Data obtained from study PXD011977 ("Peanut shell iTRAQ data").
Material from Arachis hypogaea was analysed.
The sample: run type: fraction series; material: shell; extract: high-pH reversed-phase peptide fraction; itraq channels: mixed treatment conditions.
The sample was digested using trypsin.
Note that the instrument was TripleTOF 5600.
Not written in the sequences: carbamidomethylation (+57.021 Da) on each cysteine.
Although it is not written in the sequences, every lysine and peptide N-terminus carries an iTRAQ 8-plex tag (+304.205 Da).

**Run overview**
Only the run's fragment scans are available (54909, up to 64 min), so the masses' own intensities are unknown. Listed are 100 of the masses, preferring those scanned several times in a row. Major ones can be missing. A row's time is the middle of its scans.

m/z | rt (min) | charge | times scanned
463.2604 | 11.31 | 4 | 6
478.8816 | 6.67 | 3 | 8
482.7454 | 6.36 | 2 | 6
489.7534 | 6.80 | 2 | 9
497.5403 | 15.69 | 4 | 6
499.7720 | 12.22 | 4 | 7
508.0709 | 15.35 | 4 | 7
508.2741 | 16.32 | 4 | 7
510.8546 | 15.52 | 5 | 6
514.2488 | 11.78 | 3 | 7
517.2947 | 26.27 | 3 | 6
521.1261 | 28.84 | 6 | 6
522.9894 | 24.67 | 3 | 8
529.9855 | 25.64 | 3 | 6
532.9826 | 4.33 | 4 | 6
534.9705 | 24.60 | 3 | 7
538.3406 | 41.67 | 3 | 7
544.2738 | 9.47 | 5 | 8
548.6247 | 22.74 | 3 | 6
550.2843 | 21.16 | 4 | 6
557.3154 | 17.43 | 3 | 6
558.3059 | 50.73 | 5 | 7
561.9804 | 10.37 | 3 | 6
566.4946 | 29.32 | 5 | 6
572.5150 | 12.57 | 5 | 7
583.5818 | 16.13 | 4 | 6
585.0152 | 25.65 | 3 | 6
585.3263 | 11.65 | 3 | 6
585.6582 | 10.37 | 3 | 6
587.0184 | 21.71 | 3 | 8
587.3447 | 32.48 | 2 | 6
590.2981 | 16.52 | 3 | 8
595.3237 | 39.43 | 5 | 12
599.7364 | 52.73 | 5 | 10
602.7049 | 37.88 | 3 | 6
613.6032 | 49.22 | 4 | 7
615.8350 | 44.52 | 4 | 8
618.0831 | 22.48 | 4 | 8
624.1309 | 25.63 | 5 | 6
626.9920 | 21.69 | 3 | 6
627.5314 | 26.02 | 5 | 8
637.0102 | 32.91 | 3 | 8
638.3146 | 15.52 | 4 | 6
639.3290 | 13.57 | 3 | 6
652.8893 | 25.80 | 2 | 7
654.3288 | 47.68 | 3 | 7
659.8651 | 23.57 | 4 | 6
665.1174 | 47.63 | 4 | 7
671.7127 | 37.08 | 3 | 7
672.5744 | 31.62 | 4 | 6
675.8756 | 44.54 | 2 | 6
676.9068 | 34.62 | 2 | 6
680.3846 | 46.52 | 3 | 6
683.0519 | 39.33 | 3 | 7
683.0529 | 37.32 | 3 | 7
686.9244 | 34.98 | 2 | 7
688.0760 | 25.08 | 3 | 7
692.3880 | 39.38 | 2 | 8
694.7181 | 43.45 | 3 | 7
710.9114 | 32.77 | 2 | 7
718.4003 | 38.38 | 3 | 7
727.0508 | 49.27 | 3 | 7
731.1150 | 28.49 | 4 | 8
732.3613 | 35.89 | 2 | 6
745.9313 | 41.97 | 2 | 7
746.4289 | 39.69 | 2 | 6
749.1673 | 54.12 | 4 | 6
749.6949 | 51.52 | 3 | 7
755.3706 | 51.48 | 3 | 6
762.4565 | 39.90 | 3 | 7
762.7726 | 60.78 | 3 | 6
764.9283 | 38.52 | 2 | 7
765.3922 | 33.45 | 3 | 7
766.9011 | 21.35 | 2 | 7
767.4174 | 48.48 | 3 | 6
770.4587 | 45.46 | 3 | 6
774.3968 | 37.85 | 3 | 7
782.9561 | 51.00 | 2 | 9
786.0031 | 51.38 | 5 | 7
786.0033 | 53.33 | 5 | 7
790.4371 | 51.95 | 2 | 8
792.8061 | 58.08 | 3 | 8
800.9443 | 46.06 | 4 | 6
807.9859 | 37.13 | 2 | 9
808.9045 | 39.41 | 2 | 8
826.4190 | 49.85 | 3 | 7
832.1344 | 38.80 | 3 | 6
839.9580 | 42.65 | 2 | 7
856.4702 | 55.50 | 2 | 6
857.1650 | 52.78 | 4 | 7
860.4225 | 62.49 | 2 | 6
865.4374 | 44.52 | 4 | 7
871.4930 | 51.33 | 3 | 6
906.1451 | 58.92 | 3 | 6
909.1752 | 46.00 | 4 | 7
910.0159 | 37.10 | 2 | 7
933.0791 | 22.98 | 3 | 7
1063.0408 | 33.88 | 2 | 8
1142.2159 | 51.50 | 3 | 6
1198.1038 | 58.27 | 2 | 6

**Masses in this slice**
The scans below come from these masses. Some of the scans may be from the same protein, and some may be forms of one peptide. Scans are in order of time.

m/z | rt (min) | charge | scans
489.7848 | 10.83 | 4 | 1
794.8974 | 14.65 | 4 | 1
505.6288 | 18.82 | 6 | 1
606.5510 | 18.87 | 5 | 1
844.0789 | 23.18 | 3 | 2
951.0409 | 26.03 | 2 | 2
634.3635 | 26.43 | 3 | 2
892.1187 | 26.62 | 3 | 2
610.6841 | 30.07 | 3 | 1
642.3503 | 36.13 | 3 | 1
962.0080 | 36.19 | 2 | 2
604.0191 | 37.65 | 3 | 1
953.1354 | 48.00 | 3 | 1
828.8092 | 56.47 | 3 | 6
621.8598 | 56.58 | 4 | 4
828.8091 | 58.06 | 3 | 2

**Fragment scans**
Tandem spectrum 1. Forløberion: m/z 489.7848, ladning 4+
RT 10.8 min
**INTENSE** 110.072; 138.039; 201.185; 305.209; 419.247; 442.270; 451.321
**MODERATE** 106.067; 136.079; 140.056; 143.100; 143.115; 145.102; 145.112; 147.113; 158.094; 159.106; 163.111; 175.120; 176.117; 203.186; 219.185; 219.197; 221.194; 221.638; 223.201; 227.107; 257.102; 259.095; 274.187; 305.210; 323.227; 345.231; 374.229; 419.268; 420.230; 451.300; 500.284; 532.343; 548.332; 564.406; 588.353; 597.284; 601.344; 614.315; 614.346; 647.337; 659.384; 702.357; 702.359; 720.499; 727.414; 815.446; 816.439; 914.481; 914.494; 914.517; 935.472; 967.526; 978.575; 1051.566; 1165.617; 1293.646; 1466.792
Explained peaks:
451.321  y1
564.406  y2
720.499  y4
442.270  b1
221.638  b1^2+
702.357  b3
815.446  b4
914.517  b5
1051.566  b6
1165.617  b7
1293.646  b9
647.337  b9^2+
274.187  y2-NH3^2+
978.575  prec^2+
110.072  immonium H
Likeliest peptide: HMEIVHNAGVLK, 99%

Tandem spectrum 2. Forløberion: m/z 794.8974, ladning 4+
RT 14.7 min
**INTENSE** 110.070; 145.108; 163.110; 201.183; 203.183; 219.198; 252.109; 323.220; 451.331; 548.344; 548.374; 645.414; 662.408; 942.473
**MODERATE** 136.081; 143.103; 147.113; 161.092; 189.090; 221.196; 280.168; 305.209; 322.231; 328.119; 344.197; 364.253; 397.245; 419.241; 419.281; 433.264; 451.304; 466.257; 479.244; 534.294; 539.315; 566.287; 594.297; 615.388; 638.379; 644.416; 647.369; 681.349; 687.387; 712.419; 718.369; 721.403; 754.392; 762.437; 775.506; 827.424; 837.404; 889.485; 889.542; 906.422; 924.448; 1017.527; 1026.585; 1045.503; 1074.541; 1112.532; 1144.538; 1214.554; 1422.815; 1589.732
Explained peaks: none made
Likeliest peptide: unknown

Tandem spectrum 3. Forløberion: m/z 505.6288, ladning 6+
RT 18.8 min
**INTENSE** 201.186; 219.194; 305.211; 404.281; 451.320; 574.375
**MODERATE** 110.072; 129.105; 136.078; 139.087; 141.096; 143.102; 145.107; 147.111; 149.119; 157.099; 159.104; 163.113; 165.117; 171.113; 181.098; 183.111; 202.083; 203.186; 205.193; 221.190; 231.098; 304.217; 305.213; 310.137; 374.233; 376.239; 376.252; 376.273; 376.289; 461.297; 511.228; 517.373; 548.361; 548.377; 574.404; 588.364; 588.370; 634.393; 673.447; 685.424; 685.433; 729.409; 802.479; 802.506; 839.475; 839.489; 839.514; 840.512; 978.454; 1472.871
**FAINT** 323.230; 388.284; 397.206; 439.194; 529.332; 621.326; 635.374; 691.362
Explained peaks:
451.320  y1
588.370  y2
685.433  y3
839.514  y5
1472.871  y9
529.332  y10^3+
404.281  b1
517.373  b2
673.447  b4
802.506  b5
376.289  a1
202.083  internal-SGG
110.072  immonium H
305.213  cleaved tag
Likeliest peptide: VIGVEPTESNILSGGKPGPHK, 99%

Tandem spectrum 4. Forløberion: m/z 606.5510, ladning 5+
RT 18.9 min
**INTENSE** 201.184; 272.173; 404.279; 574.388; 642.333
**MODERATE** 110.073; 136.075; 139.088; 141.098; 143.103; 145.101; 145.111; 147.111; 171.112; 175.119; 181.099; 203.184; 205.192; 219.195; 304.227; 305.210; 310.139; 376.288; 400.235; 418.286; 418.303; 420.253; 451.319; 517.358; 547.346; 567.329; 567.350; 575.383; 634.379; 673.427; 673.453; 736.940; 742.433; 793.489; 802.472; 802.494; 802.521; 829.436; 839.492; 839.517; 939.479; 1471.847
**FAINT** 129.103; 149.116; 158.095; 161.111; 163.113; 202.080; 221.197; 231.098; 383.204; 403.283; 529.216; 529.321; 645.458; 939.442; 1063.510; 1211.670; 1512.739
Same neutral mass as scan 3, in a different charge state and at about the same time. Recurring here: that scan's b1, b4, b5, y1 and y10^3+.
Explained peaks:
451.319  y1
839.492  y5
420.253  y5^2+
736.940  y9^2+
793.489  y10^2+
529.321  y10^3+
404.279  b1
517.358  b2
574.388  b3
673.453  b4
802.494  b5
376.288  a1
645.458  a4
202.080  internal-SGG
547.346  internal-GGK
634.379  internal-SGGK
110.073  immonium H
305.210  cleaved tag
Likeliest peptide: VIGVEPTESNILSGGKPGPHK, 90%

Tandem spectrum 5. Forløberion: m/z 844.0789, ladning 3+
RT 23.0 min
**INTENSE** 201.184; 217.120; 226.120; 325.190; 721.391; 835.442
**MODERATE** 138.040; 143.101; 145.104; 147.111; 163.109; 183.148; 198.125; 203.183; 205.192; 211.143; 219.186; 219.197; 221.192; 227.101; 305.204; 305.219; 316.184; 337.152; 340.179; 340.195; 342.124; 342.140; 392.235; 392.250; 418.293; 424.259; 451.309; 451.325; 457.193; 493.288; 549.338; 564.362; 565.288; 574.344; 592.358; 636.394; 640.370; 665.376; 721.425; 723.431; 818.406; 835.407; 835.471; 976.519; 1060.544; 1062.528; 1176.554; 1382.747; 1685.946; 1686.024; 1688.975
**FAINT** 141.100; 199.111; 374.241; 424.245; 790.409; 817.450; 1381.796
Explained peaks:
217.120  y2
316.184  y3
640.370  y6
392.250  b1
493.288  b2
592.358  b3
721.391  b4
835.442  b5
1176.554  b8
199.111  y2-H2O
574.344  b3-H2O
817.450  b5-H2O
818.406  b5-NH3
564.362  a3
Likeliest peptide: STVENPEDSGGSSPLEPQVVPT, 90%

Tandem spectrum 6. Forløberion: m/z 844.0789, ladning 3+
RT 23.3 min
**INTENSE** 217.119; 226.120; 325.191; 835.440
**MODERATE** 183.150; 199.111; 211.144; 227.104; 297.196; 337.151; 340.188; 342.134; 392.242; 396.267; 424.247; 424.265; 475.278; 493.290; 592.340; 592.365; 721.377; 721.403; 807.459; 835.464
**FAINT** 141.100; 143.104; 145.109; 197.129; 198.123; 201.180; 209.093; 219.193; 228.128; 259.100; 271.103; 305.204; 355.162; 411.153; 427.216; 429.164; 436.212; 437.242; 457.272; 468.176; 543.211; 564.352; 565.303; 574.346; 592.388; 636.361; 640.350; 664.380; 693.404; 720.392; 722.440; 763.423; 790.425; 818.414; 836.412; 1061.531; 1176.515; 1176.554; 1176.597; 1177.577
Same precursor as scan 5 and at about the same time. Recurring here: that scan's b1, b2, b3, b4, b5, b8 and y2.
Explained peaks:
217.119  y2
640.350  y6
392.242  b1
493.290  b2
592.365  b3
721.403  b4
835.440  b5
1061.531  b7
1176.554  b8
199.111  y2-H2O
475.278  b2-H2O
574.346  b3-H2O
818.414  b5-NH3
564.352  a3
693.404  a4
337.151  internal-EPQ-H2O
355.162  internal-EPQ
427.216  internal-SPLE
Likeliest peptide: STVENPEDSGGSSPLEPQVVPT, 90%

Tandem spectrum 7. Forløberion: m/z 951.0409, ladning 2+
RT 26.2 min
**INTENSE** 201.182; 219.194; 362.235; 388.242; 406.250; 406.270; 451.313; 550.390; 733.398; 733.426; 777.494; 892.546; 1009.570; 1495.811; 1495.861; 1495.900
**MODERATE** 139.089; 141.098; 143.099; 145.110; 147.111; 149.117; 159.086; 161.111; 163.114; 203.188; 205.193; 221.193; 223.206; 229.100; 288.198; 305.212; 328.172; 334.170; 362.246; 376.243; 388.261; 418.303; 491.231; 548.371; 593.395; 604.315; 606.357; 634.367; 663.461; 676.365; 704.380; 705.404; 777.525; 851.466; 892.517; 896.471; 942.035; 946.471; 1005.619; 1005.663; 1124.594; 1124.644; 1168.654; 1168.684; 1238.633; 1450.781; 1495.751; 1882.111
Explained peaks:
451.313  y1
550.390  y2
663.461  y3
777.525  y4
892.546  y5
1005.619  y6
1168.684  y7
1495.861  y10
733.426  b4
896.471  b5
1009.570  b6
1124.594  b7
1238.633  b8
1450.781  b10
606.357  a3
942.035  prec-H2O^2+
491.231  internal-PMVY
604.315  internal-PMVYL
305.212  cleaved tag
Likeliest peptide: TPMVYLN[Deamidated]NIVK, 98%

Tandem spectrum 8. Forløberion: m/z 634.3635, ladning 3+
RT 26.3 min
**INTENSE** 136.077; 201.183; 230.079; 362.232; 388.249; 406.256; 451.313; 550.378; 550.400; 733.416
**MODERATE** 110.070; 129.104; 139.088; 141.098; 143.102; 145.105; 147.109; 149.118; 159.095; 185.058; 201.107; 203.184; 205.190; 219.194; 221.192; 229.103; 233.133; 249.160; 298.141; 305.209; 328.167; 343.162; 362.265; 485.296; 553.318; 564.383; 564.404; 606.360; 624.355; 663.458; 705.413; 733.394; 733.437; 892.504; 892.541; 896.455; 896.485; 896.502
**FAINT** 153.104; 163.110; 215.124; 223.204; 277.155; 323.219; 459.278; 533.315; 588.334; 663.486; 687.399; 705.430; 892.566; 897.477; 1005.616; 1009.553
The same neutral mass as scan 7, at another charge and at about the same time. The peaks in common include that scan's b4, b5, b6, y1, y2, y3, y5 and y6.
Explained peaks:
451.313  y1
550.378  y2
663.458  y3
892.541  y5
1005.616  y6
406.256  b1
733.416  b4
896.485  b5
1009.553  b6
485.296  b2-H2O
606.360  a3
328.167  internal-PMV
136.077  immonium Y
305.209  cleaved tag
Likeliest peptide: TPMVYLN[Deamidated]NIVK, 50%; or TPMVYLNN[Deamidated]IVK, 45%
The peaks do not settle the modification site.

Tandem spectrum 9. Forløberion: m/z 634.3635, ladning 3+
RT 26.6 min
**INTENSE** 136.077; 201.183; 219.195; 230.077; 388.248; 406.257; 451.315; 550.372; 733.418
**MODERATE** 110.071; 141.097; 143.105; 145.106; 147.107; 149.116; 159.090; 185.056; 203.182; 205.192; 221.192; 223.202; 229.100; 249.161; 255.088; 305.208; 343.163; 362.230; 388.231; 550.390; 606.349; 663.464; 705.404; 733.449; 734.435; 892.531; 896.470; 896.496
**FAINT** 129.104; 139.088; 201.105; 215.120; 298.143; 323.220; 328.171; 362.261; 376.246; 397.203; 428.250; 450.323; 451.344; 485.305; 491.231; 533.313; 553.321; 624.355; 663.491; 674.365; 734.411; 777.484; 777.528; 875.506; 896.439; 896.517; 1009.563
Same neutral mass as scan 7, in a different charge state and at about the same time. A modification may sit on another residue here, which would move the fragments between the two sites. Shared peaks include that scan's b4, b5, b6, y1, y2, y3 and y5.
Explained peaks:
451.315  y1
550.390  y2
663.464  y3
892.531  y5
406.257  b1
733.418  b4
896.470  b5
1009.563  b6
875.506  y5-NH3
485.305  b2-H2O
606.349  a3
491.231  internal-PMVY
136.077  immonium Y
Likeliest peptide: TPMVYLNN[Deamidated]IVK, 55%; or TPMVYLN[Deamidated]NIVK, 45%
The peaks do not settle the modification site.

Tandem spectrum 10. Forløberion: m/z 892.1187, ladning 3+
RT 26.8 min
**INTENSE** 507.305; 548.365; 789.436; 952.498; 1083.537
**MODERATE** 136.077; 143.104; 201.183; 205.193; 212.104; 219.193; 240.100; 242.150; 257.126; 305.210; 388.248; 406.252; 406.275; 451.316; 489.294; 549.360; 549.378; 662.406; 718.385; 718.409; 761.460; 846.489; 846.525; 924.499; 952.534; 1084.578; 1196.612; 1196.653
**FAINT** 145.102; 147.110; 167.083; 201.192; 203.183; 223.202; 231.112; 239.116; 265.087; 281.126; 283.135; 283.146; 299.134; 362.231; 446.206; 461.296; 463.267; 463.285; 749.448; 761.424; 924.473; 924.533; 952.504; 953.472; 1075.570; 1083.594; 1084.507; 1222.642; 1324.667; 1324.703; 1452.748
Explained peaks:
451.316  y1
548.365  y2
662.406  y3
749.448  y4
846.489  y5
1075.570  y7
1222.642  y8
406.252  b1
507.305  b2
718.409  b4
789.436  b5
952.504  b6
1083.537  b7
1196.612  b8
1324.703  b9
1452.748  b10
489.294  b2-H2O
924.499  a6
242.150  internal-LQ
299.134  internal-NPS
136.077  immonium Y
305.210  cleaved tag
Likeliest peptide: TTPNAYMLQQFDNPSNPK, 99%

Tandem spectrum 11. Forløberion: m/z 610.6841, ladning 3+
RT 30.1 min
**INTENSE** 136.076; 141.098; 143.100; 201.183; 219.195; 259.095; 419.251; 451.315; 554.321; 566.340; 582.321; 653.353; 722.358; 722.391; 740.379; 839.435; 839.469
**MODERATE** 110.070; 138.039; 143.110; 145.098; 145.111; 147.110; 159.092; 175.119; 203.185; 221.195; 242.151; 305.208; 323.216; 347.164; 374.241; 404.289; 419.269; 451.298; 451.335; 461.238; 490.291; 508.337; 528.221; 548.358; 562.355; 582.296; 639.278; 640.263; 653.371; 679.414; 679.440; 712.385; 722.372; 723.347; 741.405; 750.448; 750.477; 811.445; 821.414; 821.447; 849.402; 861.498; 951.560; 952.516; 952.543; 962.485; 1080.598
Explained peaks:
451.315  y1
566.340  y2
679.440  y3
750.477  y4
419.251  b1
582.321  b2
653.353  b3
740.379  b4
839.469  b5
952.543  b6
1080.598  b7
861.498  y5-NH3
722.372  b4-H2O
723.347  b4-NH3
821.447  b5-H2O
554.321  a2
136.076  immonium Y
Likeliest peptide: NYASVLQAIDK, 99%

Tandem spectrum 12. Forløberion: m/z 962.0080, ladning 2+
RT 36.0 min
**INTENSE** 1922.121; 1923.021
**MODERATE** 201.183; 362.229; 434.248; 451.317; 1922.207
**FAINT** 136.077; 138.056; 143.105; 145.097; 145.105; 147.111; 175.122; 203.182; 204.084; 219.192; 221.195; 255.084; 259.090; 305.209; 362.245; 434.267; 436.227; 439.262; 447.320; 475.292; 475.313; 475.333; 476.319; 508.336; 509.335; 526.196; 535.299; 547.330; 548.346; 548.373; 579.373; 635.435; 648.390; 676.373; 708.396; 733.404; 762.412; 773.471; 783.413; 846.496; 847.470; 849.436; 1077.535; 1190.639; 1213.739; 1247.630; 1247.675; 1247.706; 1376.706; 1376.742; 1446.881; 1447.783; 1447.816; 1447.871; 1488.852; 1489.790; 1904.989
Explained peaks:
175.122  y1
762.412  y7
849.436  y8
1077.535  y10
1190.639  y11
1247.675  y12
1376.706  y13
1489.790  y14
434.248  b1
547.330  b2
676.373  b3
733.404  b4
846.496  b5
648.390  a3
Likeliest peptide: ELEGIDLSNIVSSSR, 90%

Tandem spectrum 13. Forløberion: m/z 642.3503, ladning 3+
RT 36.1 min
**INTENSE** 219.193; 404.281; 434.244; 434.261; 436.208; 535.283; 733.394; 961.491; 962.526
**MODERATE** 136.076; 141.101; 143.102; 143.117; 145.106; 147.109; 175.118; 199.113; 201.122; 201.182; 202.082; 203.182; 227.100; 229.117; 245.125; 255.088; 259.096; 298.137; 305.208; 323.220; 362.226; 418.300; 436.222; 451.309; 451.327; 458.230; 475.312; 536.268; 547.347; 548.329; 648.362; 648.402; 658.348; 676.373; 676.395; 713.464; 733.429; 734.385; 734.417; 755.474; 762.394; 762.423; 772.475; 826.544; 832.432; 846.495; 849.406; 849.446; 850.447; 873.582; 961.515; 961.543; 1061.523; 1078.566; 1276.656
Explained peaks:
175.118  y1
436.222  y4
535.283  y5
648.362  y6
762.423  y7
849.446  y8
962.526  y9
434.261  b1
547.347  b2
676.373  b3
733.394  b4
846.495  b5
961.515  b6
245.125  y2-NH3
832.432  y8-NH3
850.447  y8 iso1
Likeliest peptide: ELEGIDLSNIVSSSR with an M+2 precursor, 99%

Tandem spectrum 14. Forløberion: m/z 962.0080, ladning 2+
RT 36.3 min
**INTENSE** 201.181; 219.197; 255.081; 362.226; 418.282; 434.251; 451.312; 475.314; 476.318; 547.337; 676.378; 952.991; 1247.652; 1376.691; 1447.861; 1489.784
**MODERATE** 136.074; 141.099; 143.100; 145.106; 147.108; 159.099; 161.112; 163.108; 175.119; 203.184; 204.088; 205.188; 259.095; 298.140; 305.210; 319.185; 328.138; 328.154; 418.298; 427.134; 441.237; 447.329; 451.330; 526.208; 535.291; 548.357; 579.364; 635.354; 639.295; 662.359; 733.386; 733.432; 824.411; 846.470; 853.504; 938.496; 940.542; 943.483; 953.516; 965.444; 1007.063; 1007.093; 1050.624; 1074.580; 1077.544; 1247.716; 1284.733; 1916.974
Same precursor as scan 12 and at about the same time. Shared peaks include scan 12's b1, b2, b3, y1, y10, y12, y13 and y14.
Explained peaks:
175.119  y1
535.291  y5
1077.544  y10
1247.652  y12
1376.691  y13
1489.784  y14
434.251  b1
547.337  b2
676.378  b3
733.386  b4
846.470  b5
1074.580  b7
943.483  b6-H2O
953.516  prec-NH3^2+
305.210  cleaved tag
Likeliest peptide: ELEGIDLSNIVSSSR, 99%

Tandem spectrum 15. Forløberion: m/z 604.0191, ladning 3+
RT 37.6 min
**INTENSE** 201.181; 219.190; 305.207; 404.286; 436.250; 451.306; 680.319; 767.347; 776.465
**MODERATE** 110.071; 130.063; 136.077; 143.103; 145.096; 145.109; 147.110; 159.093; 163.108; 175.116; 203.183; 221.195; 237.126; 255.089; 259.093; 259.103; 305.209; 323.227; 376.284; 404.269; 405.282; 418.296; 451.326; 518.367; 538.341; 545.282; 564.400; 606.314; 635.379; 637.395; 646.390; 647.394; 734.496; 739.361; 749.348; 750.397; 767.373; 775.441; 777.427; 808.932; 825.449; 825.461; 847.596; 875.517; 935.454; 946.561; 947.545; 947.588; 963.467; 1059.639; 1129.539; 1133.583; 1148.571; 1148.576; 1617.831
Explained peaks:
451.326  y1
564.400  y2
734.496  y4
847.596  y5
436.250  b1
680.319  b3
767.347  b4
963.467  b6
1133.583  b8
749.348  b4-H2O
739.361  a4
305.209  cleaved tag
Likeliest peptide: MEDSPVLGLLK, 99%

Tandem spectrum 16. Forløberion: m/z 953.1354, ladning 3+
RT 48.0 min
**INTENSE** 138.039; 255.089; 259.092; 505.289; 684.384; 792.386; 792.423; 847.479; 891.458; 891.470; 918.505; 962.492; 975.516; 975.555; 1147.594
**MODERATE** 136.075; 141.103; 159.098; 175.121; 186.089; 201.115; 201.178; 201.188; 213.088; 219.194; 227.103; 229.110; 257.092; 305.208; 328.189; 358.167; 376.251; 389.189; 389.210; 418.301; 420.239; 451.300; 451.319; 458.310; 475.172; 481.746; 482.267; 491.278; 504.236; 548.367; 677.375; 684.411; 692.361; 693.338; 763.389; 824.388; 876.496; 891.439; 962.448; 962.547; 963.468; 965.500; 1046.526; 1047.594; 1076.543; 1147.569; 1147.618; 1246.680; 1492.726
Explained peaks:
451.319  y1
876.496  y6
376.251  b1
491.278  b2
692.361  b4
763.389  b5
891.439  b7
962.492  b8
Likeliest peptide: AN[Deamidated]SNAGAAPMMDLLDGFGPSPSK, 65%

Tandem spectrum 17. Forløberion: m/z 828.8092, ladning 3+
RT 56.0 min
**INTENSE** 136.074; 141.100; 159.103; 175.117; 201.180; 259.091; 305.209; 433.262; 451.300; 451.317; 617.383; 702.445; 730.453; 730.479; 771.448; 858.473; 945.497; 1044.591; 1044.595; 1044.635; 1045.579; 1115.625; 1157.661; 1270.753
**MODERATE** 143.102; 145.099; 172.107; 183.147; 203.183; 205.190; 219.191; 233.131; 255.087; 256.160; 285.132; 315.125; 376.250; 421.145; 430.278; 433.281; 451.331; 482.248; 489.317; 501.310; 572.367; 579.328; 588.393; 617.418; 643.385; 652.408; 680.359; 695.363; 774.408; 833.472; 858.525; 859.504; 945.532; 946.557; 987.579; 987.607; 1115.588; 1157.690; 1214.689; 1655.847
Explained peaks:
175.117  y1
430.278  y4
501.310  y5
643.385  y7
771.448  y9
858.473  y10
945.497  y11
1115.625  y13
1214.689  y14
433.262  b1
617.383  b3
730.479  b4
858.525  b5
987.579  b6
1044.595  b7
1157.690  b8
1270.753  b9
305.209  cleaved tag
Likeliest peptide: QLALQEGLLVGISSGAAAAAAIR, 99%

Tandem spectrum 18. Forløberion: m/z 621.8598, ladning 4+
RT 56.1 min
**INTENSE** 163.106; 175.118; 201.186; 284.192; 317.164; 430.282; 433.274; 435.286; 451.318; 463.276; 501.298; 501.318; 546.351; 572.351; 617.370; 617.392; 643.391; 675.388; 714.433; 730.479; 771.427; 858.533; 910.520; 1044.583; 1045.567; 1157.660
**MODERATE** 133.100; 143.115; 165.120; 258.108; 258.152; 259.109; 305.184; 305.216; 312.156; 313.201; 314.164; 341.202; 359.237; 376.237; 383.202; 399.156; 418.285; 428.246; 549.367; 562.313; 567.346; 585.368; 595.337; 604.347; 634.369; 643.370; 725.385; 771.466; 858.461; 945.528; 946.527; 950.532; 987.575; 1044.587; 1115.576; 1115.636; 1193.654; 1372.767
Same neutral mass as scan 17, at another charge and at about the same time. Recurring here: that scan's b5, b6, b7, y1, y4, y5, y7 and y13.
Explained peaks:
175.118  y1
359.237  y3
430.282  y4
501.318  y5
572.351  y6
643.391  y7
714.433  y8
945.528  y11
1115.636  y13
433.274  b1
546.351  b2
617.392  b3
730.479  b4
858.533  b5
987.575  b6
1044.587  b7
1157.660  b8
617.370  prec-H2O^4+
Likeliest peptide: QLALQEGLLVGISSGAAAAAAIR, 99%

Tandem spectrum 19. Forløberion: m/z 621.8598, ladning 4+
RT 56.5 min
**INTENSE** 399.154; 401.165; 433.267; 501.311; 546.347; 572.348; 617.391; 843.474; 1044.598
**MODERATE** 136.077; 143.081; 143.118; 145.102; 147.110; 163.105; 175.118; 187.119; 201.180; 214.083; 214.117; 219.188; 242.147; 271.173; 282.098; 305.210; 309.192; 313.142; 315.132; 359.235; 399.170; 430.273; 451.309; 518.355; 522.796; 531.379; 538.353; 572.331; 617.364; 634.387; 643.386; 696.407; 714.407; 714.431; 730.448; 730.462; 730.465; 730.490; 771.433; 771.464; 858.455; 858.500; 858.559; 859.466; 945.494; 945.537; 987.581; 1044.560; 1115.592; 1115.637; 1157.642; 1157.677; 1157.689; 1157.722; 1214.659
Same precursor as scan 18 and at about the same time. The peaks in common include that scan's y1, y3, y4, y5, y6, y7, y8 and y13.
Explained peaks:
175.118  y1
359.235  y3
430.273  y4
501.311  y5
572.348  y6
643.386  y7
714.431  y8
771.433  y9
945.494  y11
1115.637  y13
1214.659  y14
433.267  b1
546.347  b2
617.391  b3
730.465  b4
987.581  b6
1044.598  b7
1157.677  b8
271.173  y2-NH3
518.355  a2
617.364  prec-H2O^4+
143.081  internal-AA
214.117  internal-AAA
242.147  internal-LQ
305.210  cleaved tag
Likeliest peptide: QLALQEGLLVGISSGAAAAAAIR, 99%

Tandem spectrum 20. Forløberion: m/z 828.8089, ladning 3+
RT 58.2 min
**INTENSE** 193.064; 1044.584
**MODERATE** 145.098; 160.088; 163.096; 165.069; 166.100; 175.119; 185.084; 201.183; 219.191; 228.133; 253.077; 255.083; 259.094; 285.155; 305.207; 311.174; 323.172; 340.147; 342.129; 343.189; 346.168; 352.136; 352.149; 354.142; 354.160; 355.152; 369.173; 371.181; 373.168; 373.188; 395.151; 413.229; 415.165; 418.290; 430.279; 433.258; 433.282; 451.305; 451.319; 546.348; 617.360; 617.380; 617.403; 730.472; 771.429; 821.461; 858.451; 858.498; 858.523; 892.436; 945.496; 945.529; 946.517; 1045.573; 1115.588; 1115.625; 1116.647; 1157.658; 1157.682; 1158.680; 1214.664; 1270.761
Same precursor as scan 17, but 2 min later. Shared peaks include that scan's b8, b9, y1, y4, y9, y11, y13 and y14.
Explained peaks:
175.119  y1
430.279  y4
771.429  y9
945.496  y11
1115.625  y13
1214.664  y14
546.348  b2
617.403  b3
730.472  b4
858.523  b5
1044.584  b7
1157.682  b8
1270.761  b9
285.155  internal-AAAA
1158.680  b8 iso1
Likeliest peptide: QLALQEGLLVGISSGAAAAAAIR, 98%

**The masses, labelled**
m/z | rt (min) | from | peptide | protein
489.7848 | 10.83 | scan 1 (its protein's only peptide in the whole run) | HMEIVHNAGVLK | Secoisolariciresinol dehydrogenase (A0A445CMA2) (rests on one peptide)
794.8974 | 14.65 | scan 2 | not assigned | -
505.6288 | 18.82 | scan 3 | VIGVEPTESNILSGGKPGPHK | Cysteine synthase (A0A445DQT8)
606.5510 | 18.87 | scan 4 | VIGVEPTESNILSGGKPGPHK | Cysteine synthase (A0A445DQT8)
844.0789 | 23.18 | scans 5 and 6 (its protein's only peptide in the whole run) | STVENPEDSGGSSPLEPQVVPT | AAA+ ATPase domain-containing protein (A0A445E465) (rests on one peptide)
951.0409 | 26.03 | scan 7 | TPMVYLN[Deamidated]NIVK | Cysteine synthase (A0A445DQT8)
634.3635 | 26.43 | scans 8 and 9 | TPMVYLNN[Deamidated]IVK (site uncertain) | Cysteine synthase (A0A445DQT8)
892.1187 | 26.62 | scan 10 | TTPNAYMLQQFDNPSNPK | Cysteine synthase (A0A445DQT8)
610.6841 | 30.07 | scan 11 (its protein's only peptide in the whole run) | NYASVLQAIDK | Protoporphyrinogen oxidase (A0A445CUA1) (rests on one peptide)
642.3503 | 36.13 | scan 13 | ELEGIDLSNIVSSSR with an M+2 precursor | DEK-C domain-containing protein (A0A444X460)
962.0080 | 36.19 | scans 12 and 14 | ELEGIDLSNIVSSSR | DEK-C domain-containing protein (A0A444X460)
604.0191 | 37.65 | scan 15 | MEDSPVLGLLK | DEK-C domain-containing protein (A0A444X460)
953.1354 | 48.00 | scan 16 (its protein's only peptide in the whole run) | AN[Deamidated]SNAGAAPMMDLLDGFGPSPSK (uncertain) | AP-1 complex subunit gamma (A0A444Z6Q3), if the peptide is right (rests on one peptide)
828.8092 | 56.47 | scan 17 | QLALQEGLLVGISSGAAAAAAIR | Cysteine synthase (A0A445DQT8)
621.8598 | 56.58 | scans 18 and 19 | QLALQEGLLVGISSGAAAAAAIR | Cysteine synthase (A0A445DQT8)
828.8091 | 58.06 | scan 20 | QLALQEGLLVGISSGAAAAAAIR | Cysteine synthase (A0A445DQT8)

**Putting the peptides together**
- Scans 3, 4, 7, 8, 9, 10, 17, 18, 19 and 20: 4 peptides of Cysteine synthase (Ahy_A03g011429, A0A445DQT8). These scans cover residues 102-112, 224-241, 288-308 and 343-365 of its 408 residues.
- Scans 12, 13, 14 and 15: 2 peptides of DEK-C domain-containing protein (Ahy_B10g103671, A0A444X460). These scans cover residues 129-139 and 417-431 of its 501 residues.